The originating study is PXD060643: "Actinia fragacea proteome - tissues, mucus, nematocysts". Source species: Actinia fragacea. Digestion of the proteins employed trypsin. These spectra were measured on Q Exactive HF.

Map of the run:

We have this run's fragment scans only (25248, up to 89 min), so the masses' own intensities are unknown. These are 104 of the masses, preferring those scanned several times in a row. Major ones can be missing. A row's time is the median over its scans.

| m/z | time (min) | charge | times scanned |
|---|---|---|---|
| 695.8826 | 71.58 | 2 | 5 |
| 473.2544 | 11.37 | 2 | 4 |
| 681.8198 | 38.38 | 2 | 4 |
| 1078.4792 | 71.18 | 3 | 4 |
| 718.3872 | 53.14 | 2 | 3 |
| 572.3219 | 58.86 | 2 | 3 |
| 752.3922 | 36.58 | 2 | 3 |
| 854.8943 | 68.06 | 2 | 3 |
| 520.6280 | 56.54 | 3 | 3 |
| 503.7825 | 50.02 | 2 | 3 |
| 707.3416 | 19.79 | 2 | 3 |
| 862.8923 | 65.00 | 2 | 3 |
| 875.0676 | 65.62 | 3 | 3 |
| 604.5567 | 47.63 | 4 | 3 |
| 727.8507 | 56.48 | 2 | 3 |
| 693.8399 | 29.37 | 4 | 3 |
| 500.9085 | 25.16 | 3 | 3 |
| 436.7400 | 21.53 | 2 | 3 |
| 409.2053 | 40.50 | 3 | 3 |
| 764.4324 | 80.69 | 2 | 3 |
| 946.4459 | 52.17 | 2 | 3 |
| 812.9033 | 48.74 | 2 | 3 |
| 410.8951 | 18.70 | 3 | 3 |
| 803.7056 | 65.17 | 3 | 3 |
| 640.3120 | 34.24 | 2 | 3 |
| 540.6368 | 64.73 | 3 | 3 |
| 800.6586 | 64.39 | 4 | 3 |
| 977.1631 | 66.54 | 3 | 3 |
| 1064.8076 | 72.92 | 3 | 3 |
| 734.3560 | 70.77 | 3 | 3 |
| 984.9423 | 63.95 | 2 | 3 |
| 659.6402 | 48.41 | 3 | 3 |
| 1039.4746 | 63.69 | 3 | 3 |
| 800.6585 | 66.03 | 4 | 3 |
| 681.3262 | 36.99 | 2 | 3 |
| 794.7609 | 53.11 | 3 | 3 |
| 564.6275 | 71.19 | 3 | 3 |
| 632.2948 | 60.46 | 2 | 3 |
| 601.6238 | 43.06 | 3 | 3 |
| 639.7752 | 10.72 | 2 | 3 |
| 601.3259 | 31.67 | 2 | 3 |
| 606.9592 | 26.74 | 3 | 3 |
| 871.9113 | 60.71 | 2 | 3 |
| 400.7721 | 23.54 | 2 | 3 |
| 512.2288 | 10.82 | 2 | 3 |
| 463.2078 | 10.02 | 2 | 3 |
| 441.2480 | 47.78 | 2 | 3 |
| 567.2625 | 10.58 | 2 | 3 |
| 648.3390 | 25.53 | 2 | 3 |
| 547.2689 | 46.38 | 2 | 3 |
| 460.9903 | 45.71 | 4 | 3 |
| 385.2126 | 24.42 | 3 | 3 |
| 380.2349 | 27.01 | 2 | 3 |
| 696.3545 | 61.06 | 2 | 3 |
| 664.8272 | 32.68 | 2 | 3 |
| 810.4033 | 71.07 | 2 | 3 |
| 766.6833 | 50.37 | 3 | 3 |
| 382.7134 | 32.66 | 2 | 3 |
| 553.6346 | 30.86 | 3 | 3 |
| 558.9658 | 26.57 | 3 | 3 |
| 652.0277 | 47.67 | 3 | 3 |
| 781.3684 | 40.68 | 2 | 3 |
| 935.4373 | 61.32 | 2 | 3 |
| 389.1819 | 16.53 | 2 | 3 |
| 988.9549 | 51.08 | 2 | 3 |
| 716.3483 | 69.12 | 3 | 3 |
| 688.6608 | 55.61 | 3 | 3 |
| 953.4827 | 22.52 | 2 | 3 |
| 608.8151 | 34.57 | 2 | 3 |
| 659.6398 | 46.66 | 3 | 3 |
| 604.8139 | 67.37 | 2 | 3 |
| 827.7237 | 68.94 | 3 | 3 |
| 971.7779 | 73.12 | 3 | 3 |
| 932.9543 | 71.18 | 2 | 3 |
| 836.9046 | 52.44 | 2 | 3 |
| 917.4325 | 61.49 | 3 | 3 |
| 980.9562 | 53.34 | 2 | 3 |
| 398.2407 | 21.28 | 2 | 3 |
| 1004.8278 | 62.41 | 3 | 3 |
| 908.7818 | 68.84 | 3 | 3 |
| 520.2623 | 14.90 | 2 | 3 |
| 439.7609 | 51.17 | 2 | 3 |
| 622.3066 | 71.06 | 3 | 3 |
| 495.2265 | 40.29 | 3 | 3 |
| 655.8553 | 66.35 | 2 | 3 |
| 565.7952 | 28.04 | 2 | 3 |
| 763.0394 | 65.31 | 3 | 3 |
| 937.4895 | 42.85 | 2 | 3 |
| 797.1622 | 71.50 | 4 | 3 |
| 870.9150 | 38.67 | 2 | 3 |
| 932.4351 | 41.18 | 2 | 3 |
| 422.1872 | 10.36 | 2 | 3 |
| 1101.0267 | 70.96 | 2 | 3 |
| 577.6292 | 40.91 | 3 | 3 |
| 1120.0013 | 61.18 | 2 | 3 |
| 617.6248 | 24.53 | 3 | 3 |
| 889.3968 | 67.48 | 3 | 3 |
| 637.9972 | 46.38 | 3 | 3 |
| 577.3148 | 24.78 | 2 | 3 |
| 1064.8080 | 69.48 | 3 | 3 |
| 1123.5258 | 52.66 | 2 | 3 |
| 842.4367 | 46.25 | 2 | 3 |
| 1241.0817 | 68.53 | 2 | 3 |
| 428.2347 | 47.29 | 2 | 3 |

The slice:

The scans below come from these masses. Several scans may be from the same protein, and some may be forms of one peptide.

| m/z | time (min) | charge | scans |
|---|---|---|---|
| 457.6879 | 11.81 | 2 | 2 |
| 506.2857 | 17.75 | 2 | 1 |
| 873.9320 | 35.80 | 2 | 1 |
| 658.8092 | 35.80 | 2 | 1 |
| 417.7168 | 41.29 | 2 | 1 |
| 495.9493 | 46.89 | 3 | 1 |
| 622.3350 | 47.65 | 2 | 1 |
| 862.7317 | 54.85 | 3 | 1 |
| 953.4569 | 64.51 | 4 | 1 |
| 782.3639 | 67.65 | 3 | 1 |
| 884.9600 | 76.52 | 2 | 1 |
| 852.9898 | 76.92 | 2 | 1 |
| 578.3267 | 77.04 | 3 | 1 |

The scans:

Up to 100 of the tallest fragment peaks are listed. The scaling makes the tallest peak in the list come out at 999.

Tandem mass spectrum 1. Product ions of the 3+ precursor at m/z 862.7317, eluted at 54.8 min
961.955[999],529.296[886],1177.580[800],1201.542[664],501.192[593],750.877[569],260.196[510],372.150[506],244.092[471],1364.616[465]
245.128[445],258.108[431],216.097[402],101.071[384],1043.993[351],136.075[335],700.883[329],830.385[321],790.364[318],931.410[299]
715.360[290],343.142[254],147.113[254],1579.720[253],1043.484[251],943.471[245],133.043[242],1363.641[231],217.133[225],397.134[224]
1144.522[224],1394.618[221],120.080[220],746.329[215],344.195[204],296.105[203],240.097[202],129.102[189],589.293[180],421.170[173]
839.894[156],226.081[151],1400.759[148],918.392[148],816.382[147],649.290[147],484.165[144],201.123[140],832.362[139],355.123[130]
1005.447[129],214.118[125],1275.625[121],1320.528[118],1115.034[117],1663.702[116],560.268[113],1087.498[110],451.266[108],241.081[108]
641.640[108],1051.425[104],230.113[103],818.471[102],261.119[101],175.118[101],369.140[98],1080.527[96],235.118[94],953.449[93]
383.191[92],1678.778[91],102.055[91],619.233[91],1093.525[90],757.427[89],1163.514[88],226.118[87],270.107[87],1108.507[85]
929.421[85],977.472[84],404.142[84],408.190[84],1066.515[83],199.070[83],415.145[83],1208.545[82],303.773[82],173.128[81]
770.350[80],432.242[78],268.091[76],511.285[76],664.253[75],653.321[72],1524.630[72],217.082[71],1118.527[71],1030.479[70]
Putative IDs:
1. NEQEYPFVSEGEPHIDGEPGDLK (90%)
Identified fragments: 961.955 (y18++); 529.296 (y5); 1177.580 (y11); 501.192 (b4); 260.196 (y2); 372.150 (b3); 244.092 (b2); 245.128 (int PF); 258.108 (int EQ); 216.097 (a2); 101.071 (imm(Q)); 1043.993 (y19++ isotope); 136.075 (imm(Y)); 830.385 (y8); 790.364 (y15++); 715.360 (y7); 147.113 (y1); 1579.720 (y15); 1043.484 (y19++); 943.471 (y9); 1363.641 (y13); 217.133 (int PF-CO); 120.080 (imm(F)); 344.195 (int PFV); 240.097 (int EQ-H2O); 129.102 (y1-H2O); 589.293 (y11++); 421.170 (int QEY); 839.894 (y16++); 226.081 (b2-H2O); 649.290 (int PHIDGE); 484.165 (b4-NH3); 355.123 (b3-NH3); 560.268 (int PFVSE); 230.113 (int EQ-CO); 1080.527 (y10); 235.118 (int PH); 953.449 (y18-NH3++); 383.191 (int PGDL); 1678.778 (y16); 102.055 (imm(E)); 1163.514 (y21-NH3++); 270.107 (int PGD); 408.190 (int YPF); 199.070 (int SE-H2O); 432.242 (y4); 511.285 (y5-H2O); 664.253 (b5); 217.082 (int SE)

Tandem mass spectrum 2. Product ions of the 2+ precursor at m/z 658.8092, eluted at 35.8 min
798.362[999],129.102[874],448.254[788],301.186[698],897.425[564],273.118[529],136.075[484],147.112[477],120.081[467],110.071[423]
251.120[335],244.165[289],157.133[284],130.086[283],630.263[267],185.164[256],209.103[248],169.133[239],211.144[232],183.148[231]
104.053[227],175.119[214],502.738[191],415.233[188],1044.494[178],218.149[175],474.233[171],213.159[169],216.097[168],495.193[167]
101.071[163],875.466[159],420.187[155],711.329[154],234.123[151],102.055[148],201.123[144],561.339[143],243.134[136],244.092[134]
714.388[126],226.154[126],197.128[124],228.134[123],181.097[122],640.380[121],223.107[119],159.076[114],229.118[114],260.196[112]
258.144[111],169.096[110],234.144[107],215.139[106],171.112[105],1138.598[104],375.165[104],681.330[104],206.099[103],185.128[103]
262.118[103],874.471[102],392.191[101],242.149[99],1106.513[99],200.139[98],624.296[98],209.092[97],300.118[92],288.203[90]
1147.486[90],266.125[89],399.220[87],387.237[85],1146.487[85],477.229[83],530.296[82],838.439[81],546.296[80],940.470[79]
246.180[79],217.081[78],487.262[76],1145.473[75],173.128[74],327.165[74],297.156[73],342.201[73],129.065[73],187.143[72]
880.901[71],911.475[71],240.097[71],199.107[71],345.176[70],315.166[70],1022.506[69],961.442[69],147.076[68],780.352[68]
Putative IDs:
1. TGNFVSSFNESK (99%)
Identified fragments: 798.362 (y7); 129.102 (y1-H2O); 897.425 (y8); 273.118 (b3); 147.112 (y1); 120.081 (imm(F)); 130.086 (y1-NH3); 1044.494 (y9); 420.187 (b4); 711.329 (y6); 102.055 (imm(E)); 159.076 (b2); 234.144 (y2); 392.191 (a4); 624.296 (y5); 477.229 (y4); 345.176 (y3-H2O); 780.352 (y7-H2O)

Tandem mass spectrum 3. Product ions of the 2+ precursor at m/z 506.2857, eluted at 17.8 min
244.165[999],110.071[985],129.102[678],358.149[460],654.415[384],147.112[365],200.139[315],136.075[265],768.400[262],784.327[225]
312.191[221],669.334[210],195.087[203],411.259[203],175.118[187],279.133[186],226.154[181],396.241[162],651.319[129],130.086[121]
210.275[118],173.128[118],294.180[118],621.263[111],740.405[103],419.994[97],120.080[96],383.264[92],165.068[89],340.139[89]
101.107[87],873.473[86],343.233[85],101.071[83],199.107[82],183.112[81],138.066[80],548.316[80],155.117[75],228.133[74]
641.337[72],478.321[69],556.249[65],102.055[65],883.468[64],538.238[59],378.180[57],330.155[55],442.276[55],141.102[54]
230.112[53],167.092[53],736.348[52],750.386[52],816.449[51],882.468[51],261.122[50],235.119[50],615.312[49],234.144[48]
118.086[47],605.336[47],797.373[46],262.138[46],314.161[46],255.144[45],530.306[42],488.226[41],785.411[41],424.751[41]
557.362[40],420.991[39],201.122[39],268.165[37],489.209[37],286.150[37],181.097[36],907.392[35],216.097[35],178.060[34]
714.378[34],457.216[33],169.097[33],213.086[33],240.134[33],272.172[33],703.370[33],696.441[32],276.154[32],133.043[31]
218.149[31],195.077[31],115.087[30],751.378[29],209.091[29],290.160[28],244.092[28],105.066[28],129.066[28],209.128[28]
Putative IDs: unassigned

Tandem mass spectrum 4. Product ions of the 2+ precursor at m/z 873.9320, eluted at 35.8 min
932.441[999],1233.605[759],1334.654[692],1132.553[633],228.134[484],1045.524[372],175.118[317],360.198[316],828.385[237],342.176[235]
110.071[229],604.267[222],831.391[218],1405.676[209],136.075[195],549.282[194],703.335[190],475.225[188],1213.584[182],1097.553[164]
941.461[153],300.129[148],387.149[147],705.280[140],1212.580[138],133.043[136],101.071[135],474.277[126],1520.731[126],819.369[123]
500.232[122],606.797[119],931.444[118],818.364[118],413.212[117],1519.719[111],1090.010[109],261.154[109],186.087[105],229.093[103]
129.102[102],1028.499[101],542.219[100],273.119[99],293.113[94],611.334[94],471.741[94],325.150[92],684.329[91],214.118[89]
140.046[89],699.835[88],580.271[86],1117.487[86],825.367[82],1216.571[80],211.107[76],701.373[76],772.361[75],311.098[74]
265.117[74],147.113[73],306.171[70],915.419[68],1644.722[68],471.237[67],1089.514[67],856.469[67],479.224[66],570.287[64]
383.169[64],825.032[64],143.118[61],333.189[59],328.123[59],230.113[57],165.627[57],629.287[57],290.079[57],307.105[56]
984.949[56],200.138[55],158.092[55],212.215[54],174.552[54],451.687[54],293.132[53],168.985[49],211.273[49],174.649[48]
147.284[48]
Putative IDs:
1. INNATTSITQVEDANR (99%)
Identified fragments: 932.441 (y8); 1233.605 (y11); 1334.654 (y12); 1132.553 (y10); 228.134 (b2); 1045.524 (y9); 175.118 (y1); 360.198 (y3); 342.176 (b3); 604.267 (y5); 831.391 (y7); 1405.676 (y13); 703.335 (y6); 475.225 (y4); 300.129 (int NNA); 101.071 (imm(Q)); 1520.731 (y14 isotope); 413.212 (b4); 1519.719 (y14); 186.087 (int NA); 229.093 (int NN); 1028.499 (y9-NH3); 325.150 (b3-NH3); 684.329 (b7-H2O); 1216.571 (y11-NH3); 211.107 (b2-NH3); 915.419 (y8-NH3); 230.113 (int TQ); 200.138 (a2); 158.092 (y1-NH3)

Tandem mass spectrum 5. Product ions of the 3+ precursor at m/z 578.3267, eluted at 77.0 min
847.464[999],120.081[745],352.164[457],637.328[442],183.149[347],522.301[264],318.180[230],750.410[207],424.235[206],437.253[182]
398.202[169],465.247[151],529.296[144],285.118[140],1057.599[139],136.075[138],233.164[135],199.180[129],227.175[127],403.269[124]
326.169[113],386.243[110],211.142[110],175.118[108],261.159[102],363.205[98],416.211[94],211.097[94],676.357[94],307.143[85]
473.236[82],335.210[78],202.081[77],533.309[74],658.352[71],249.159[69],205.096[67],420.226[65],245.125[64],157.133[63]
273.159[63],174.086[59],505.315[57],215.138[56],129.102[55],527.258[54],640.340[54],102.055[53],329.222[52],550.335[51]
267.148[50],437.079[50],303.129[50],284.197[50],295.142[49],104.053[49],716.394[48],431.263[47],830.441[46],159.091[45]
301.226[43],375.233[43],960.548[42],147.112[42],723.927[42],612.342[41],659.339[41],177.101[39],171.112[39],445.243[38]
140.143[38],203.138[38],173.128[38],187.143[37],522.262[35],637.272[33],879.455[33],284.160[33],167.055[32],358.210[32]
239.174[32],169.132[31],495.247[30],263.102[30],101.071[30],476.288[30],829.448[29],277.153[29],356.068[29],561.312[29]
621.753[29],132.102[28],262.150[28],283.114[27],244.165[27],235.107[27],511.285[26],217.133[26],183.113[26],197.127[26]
Putative IDs:
1. NSTIIFPLPIDFISR (99%)
Identified fragments: 847.464 (y7); 120.081 (imm(F)); 637.328 (y5); 183.149 (int PL-CO); 522.301 (y4); 750.410 (y6); 424.235 (y7++); 398.202 (b4-H2O); 529.296 (b5); 285.118 (b3-H2O); 1057.599 (y9); 233.164 (int IF-CO); 199.180 (int II-CO); 227.175 (int II); 326.169 (int PID); 211.142 (int PL); 175.118 (y1); 261.159 (int IF); 416.211 (b4); 676.357 (b6); 473.236 (int PIDF); 202.081 (b2); 658.352 (b6-H2O); 245.125 (y2-NH3); 174.086 (a2); 215.138 (int TI); 303.129 (b3); 830.441 (y7-NH3); 375.233 (y3); 960.548 (y8); 659.339 (b6-NH3); 187.143 (int TI-CO); 358.210 (y3-NH3); 263.102 (int DF); 829.448 (y7-H2O); 262.150 (y2); 235.107 (int DF-CO); 511.285 (b5-H2O); 197.127 (int TI-H2O)

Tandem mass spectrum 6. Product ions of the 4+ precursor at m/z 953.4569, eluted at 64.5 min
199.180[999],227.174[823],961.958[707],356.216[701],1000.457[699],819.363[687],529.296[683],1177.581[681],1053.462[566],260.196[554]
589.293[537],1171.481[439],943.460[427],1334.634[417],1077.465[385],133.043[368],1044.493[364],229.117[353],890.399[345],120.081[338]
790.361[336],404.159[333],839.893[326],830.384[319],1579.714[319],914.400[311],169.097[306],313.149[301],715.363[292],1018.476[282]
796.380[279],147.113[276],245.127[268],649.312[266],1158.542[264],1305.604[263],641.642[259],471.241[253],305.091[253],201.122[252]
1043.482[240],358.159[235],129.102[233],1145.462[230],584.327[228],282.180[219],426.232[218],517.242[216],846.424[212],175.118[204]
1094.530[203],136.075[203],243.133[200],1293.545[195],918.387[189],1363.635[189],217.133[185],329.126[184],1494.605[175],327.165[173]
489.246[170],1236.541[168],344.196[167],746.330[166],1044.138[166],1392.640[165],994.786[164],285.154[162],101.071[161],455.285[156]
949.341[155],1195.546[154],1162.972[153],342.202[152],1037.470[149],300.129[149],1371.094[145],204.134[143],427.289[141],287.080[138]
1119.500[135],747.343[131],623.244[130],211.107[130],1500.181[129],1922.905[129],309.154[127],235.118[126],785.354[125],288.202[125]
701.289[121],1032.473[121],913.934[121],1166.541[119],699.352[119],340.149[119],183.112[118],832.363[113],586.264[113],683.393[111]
Against scan 1, this peptide measures about 1224.63 Da heavier. The peaks in common include that scan's y11, y11++, y13, y15, y15++, y16++, y18++ and y19++.
Putative IDs:
1. LLEVEVEPGMKNEQEYPFVSEGEPHIDGEPGDLK (99%)
Identified fragments: 199.180 (a2); 227.174 (b2); 961.958 (y18++); 356.216 (b3); 1000.457 (y27+++); 529.296 (y5); 1177.581 (y11); 260.196 (y2); 589.293 (y11++); 943.460 (y9); 229.117 (int EV); 120.081 (imm(F)); 790.361 (y15++); 839.893 (y16++); 830.384 (y8); 1579.714 (y15); 715.363 (y7); 147.113 (y1); 245.127 (int PF); 641.642 (y18+++); 471.241 (int LEVE); 201.122 (int EV-CO); 1043.482 (y19++); 358.159 (int EVE); 129.102 (y1-H2O); 584.327 (b5); 136.075 (imm(Y)); 243.133 (int LE); 1363.635 (y13); 217.133 (int PF-CO); 344.196 (int PFV); 101.071 (imm(Q)); 455.285 (b4); 1195.546 (y32+++); 342.202 (int LEV); 427.289 (a4); 1119.500 (y30+++); 211.107 (int EV-H2O); 1500.181 (y27++); 1922.905 (y18); 235.118 (int PH); 340.149 (int EVE-H2O); 683.393 (b6)

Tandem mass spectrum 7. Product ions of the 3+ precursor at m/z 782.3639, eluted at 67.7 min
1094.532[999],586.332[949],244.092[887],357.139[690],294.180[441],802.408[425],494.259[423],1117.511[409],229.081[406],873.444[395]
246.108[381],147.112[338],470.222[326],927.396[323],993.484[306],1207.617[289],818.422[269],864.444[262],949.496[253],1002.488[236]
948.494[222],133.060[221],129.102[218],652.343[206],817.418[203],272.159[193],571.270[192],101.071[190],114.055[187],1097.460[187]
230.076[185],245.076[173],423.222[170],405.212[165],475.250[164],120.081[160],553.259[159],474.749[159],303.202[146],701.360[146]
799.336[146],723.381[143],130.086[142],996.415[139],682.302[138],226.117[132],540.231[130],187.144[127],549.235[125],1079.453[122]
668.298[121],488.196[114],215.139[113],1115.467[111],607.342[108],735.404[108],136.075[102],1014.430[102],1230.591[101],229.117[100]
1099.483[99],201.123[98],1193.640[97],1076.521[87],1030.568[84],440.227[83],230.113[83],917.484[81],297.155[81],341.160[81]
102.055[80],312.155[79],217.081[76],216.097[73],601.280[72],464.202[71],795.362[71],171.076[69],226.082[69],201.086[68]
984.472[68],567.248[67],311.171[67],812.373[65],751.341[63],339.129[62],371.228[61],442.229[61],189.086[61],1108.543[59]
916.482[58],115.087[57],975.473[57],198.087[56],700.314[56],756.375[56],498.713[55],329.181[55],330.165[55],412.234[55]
Putative IDs:
1. DNISHTMQSTLDEATDPWGVK (99%)
Identified fragments: 586.332 (y5); 802.408 (y7); 1117.511 (y10); 873.444 (y8); 147.112 (y1); 927.396 (b8); 1002.488 (y9); 129.102 (y1-H2O); 101.071 (imm(Q)); 1097.460 (b10-H2O); 230.076 (b2); 303.202 (y3); 701.360 (y6); 799.336 (b7); 130.086 (y1-NH3); 996.415 (b9-H2O); 549.235 (b5-H2O); 668.298 (b6); 1115.467 (b10); 1014.430 (b9); 1230.591 (y11); 440.227 (int PWGV); 341.160 (int PWG); 102.055 (imm(E)); 312.155 (int TLD-H2O); 464.202 (b8++); 984.472 (y9-H2O); 567.248 (b5); 498.713 (b9-H2O++); 330.165 (int TLD)

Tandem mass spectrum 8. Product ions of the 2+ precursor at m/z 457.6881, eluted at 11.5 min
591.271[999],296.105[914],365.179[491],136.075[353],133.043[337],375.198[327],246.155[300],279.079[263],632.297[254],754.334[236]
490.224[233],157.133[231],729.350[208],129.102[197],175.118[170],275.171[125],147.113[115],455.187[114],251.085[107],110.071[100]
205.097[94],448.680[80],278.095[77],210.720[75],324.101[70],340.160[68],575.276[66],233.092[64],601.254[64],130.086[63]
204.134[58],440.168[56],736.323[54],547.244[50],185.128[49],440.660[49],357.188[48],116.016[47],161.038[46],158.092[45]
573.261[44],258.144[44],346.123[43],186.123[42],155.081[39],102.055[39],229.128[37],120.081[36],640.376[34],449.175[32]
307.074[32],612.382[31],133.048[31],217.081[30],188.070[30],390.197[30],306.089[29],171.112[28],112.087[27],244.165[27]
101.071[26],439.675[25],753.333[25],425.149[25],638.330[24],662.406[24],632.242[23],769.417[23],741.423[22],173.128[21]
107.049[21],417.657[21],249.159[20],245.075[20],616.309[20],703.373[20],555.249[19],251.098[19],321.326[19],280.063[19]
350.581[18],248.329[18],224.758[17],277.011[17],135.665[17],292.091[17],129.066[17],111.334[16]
Putative IDs:
1. C(cam)YTDEAR (99%)
Identified fragments: 591.271 (y5); 296.105 (a2); 136.075 (imm(Y)); 133.043 (a1); 375.198 (y3); 246.155 (y2); 754.334 (y6); 490.224 (y4); 175.118 (y1); 448.680 (parent-H2O++); 324.101 (b2); 736.323 (y6-H2O); 357.188 (y3-H2O); 158.092 (y1-NH3); 573.261 (y5-H2O); 346.123 (int TDE); 102.055 (imm(E)); 229.128 (y2-NH3); 449.175 (parent-NH3++); 217.081 (int TD); 306.089 (b2-H2O); 112.087 (imm(R-NH3)); 425.149 (b3); 245.075 (int DE)

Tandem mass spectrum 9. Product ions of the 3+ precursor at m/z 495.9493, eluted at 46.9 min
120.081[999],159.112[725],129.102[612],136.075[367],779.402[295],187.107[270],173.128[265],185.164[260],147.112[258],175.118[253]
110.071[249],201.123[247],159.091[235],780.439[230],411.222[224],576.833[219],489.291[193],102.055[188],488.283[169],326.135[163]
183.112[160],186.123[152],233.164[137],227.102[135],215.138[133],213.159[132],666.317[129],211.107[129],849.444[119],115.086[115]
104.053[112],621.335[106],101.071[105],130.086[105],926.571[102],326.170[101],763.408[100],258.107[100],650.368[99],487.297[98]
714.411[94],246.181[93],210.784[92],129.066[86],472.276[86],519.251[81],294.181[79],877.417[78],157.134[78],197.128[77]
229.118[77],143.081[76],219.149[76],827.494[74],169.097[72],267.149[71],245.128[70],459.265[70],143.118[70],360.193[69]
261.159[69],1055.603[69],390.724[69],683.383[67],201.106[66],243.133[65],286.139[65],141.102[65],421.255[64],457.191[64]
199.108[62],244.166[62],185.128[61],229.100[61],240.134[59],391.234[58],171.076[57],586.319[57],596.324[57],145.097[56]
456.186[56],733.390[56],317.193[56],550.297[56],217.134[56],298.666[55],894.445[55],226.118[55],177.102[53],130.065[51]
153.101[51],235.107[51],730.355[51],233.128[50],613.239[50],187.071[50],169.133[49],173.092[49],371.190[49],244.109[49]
Putative IDs:
1. SVFPEVLKNPEVK (99%)
Identified fragments: 120.081 (imm(F)); 159.112 (a2); 129.102 (y1-H2O); 187.107 (b2); 147.112 (y1); 576.833 (y10++); 102.055 (imm(E)); 130.086 (y1-NH3); 926.571 (y8); 326.170 (int PEV); 650.368 (y11++); 714.411 (y6); 246.181 (y2); 472.276 (y4); 827.494 (y7); 169.097 (b2-H2O); 1055.603 (y9); 586.319 (y5)

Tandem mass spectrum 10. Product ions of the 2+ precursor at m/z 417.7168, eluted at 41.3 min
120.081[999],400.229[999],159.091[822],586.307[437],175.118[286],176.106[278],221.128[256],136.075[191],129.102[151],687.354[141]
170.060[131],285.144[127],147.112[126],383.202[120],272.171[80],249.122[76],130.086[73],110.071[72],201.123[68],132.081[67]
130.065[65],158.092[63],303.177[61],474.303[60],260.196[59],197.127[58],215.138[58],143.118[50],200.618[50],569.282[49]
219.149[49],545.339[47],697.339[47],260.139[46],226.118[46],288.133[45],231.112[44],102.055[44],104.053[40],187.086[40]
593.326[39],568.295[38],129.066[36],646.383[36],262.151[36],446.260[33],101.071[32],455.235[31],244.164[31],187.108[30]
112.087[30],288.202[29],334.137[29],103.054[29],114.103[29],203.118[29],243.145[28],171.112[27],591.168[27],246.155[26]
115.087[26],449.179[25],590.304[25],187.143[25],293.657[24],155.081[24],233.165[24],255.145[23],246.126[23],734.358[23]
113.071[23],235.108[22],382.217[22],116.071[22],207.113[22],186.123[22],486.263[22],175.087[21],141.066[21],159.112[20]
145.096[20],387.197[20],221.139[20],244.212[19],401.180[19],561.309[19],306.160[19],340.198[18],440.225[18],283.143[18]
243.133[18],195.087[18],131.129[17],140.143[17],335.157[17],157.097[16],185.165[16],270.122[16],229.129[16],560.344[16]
Putative IDs:
1. FTWPGAR (99%)
Identified fragments: 120.081 (imm(F)); 400.229 (y4); 159.091 (imm(W)); 586.307 (y5); 175.118 (y1); 221.128 (a2); 687.354 (y6); 285.144 (y5-NH3++); 383.202 (y4-NH3); 249.122 (b2); 158.092 (y1-NH3); 303.177 (y3); 200.618 (y4++); 569.282 (y5-NH3); 260.139 (int TW-CO); 226.118 (int PGA); 288.133 (int TW); 231.112 (b2-H2O); 129.066 (int GA); 101.071 (int GA-CO); 112.087 (imm(R-NH3)); 246.155 (y2); 293.657 (y5++); 155.081 (int PG); 382.217 (y4-H2O); 270.122 (int TW-H2O); 229.129 (y2-NH3)

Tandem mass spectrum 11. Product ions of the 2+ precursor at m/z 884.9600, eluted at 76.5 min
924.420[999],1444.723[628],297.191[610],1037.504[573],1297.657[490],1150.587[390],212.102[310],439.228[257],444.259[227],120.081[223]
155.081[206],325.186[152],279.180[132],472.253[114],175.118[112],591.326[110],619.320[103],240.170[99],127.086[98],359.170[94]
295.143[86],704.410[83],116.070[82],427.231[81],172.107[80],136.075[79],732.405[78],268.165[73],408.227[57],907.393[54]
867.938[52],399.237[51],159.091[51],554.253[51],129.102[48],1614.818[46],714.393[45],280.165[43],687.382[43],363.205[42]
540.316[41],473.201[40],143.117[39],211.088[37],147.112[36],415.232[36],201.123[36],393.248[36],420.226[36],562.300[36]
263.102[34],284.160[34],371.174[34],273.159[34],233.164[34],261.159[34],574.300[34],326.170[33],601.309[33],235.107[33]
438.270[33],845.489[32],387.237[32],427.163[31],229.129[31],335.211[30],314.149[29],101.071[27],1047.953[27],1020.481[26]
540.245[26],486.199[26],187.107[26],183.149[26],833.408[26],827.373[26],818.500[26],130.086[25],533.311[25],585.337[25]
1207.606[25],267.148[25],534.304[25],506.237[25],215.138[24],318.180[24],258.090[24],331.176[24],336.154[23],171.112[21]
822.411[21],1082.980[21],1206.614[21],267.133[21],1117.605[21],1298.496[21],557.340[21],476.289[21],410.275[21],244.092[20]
Putative IDs:
1. GPGIFFILPC(cam)IDTYR (65%)
2. GPGLFFILPC(cam)IDTYR (35%)
Leucine and isoleucine cannot be told apart here.
Identified fragments for the first candidate: 924.420 (y7); 1444.723 (y11); 297.191 (a4); 1037.504 (y8); 1297.657 (y10); 1150.587 (y9); 212.102 (b3); 439.228 (y3); 444.259 (a5); 120.081 (imm(F)); 155.081 (b2); 325.186 (b4); 472.253 (b5); 175.118 (y1); 591.326 (a6); 619.320 (b6); 127.086 (a2); 295.143 (int FF); 704.410 (a7); 136.075 (imm(Y)); 732.405 (b7); 268.165 (int PGI); 408.227 (int IFF); 907.393 (y7-NH3); 554.253 (y4); 1614.818 (y13); 714.393 (b7-H2O); 143.117 (int GI-CO); 415.232 (int PGIF); 562.300 (int PGIFF); 371.174 (int LPC(cam)); 233.164 (int IF-CO); 261.159 (int IF); 601.309 (b6-H2O); 845.489 (b8); 1020.481 (y8-NH3); 486.199 (int PC(cam)ID); 827.373 (y6); 267.148 (int FF-CO); 318.180 (int GIF); 258.090 (int PC(cam)); 171.112 (int GI)

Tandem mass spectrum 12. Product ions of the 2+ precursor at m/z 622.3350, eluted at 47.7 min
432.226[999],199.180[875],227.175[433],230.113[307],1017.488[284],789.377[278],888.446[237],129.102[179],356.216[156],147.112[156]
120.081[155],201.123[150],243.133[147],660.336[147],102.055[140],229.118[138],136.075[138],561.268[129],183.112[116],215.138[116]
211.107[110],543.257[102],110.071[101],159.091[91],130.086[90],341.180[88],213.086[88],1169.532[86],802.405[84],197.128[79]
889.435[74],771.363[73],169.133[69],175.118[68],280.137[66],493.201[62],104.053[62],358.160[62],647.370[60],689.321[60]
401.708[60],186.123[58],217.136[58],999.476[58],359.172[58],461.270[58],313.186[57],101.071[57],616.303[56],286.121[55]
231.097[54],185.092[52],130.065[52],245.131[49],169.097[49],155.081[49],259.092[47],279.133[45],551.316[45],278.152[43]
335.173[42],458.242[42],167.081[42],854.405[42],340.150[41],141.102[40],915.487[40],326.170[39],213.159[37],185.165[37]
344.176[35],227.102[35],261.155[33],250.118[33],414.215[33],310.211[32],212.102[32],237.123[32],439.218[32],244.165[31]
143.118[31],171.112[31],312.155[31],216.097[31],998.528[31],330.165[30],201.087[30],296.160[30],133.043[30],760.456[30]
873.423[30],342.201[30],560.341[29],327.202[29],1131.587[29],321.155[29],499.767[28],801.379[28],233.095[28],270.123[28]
Compared with scan 6, this peptide measures about 2567.14 Da lighter. Recurring here: that scan's b2, b3 and y1.
Putative IDs:
1. LLEVEVEPGMK (99%)
Identified fragments: 432.226 (y4); 199.180 (a2); 227.175 (b2); 1017.488 (y9); 789.377 (y7); 888.446 (y8); 129.102 (y1-H2O); 356.216 (b3); 147.112 (y1); 201.123 (int EV-CO); 243.133 (int LE); 660.336 (y6); 102.055 (imm(E)); 229.118 (int EV); 561.268 (y5); 215.138 (int LE-CO); 211.107 (int EV-H2O); 543.257 (y5-H2O); 130.086 (y1-NH3); 771.363 (y7-H2O); 104.053 (imm(M)); 358.160 (int EVE); 999.476 (y9-H2O); 286.121 (int PGM); 155.081 (int PG); 278.152 (y2); 335.173 (y3); 340.150 (int EVE-H2O); 326.170 (int VEP); 227.102 (int EP); 414.215 (y4-H2O); 342.201 (int LEV)

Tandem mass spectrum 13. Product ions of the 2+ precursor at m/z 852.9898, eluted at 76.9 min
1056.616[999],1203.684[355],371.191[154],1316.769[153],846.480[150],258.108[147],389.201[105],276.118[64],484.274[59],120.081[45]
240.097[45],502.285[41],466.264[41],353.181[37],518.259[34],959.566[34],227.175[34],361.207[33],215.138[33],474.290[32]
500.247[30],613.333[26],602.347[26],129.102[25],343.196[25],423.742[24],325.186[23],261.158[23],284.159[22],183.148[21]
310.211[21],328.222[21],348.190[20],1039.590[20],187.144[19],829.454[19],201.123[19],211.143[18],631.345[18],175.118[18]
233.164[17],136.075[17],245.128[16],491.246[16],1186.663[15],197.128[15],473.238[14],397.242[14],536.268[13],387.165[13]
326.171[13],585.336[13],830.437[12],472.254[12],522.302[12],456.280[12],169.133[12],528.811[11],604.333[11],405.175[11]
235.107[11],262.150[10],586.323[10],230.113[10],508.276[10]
Putative IDs:
1. SSTILFPLPLNFISR (99%)
Identified fragments: 1056.616 (y9); 1203.684 (y10); 371.191 (b4-H2O); 1316.769 (y11); 846.480 (y7); 258.108 (b3-H2O); 389.201 (b4); 276.118 (b3); 484.274 (b5-H2O); 120.081 (imm(F)); 502.285 (b5); 959.566 (y8); 227.175 (int IL); 361.207 (a4); 215.138 (int TI); 474.290 (a5); 602.347 (y10++); 423.742 (y7++); 325.186 (int PLN); 261.158 (int LF); 183.148 (int PL-CO); 310.211 (int TIL-H2O); 328.222 (int TIL); 348.190 (int FIS); 1039.590 (y9-NH3); 187.144 (int TI-CO); 829.454 (y7-NH3); 201.123 (int IS); 211.143 (int PL); 631.345 (b6-H2O); 175.118 (y1); 233.164 (int LF-CO); 245.128 (int FP); 1186.663 (y10-NH3); 197.128 (int TI-H2O); 585.336 (int PLNFI); 472.254 (int PLNF); 522.302 (y4); 528.811 (y9++); 262.150 (y2)

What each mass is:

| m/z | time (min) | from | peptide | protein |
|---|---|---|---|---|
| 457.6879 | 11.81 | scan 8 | C(cam)YTDEAR | Uncharacterized protein ZK643.6-like (A0A6P8I9R6) |
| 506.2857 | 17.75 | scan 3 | no label | - |
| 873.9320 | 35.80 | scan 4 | INNATTSITQVEDANR | Mechanosensory protein 2-like (A0A6P8IS53) |
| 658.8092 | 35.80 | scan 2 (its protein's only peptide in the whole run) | TGNFVSSFNESK | Tripartite motif-containing protein 3-like (A0A6P8IEE5) (rests on one peptide) |
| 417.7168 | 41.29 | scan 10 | FTWPGAR | DnaJ homolog subfamily B member 11-like (A0A6P8IKS8) |
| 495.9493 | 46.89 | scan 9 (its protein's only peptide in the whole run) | SVFPEVLKNPEVK | Arginine kinase (A0A6P8HWY9) (rests on one peptide) |
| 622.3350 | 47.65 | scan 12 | LLEVEVEPGMK | DnaJ homolog subfamily B member 11-like (A0A6P8IKS8) |
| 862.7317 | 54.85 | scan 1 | NEQEYPFVSEGEPHIDGEPGDLK | DnaJ homolog subfamily B member 11-like (A0A6P8IKS8) |
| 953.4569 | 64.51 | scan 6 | LLEVEVEPGMKNEQEYPFVSEGEPHIDGEPGDLK | DnaJ homolog subfamily B member 11-like (A0A6P8IKS8) |
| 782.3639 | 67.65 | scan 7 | DNISHTMQSTLDEATDPWGVK | Mechanosensory protein 2-like (A0A6P8IS53) |
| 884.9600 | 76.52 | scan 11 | GPGIFFILPC(cam)IDTYR (I or L uncertain) | a variant or close relative of Mechanosensory protein 2-like (A0A6P8IS53) |
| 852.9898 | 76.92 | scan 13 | SSTILFPLPLNFISR | a variant or close relative of Mechanosensory protein 2-like (A0A6P8IS53) |
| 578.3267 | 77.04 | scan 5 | NSTIIFPLPIDFISR | Mechanosensory protein 2-like (A0A6P8IS53) |

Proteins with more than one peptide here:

- Scans 1, 6, 10 and 12: 4 peptides of DnaJ homolog subfamily B member 11-like (LOC116302003, A0A6P8IKS8, Actinia tenebrosa). These scans cover residues 207-240 and 292-298 of its 355 residues.
- Scans 4, 5, 7, 11 and 13: 5 peptides of Mechanosensory protein 2-like (LOC116304172, A0A6P8IS53, Actinia tenebrosa) or of its close relatives.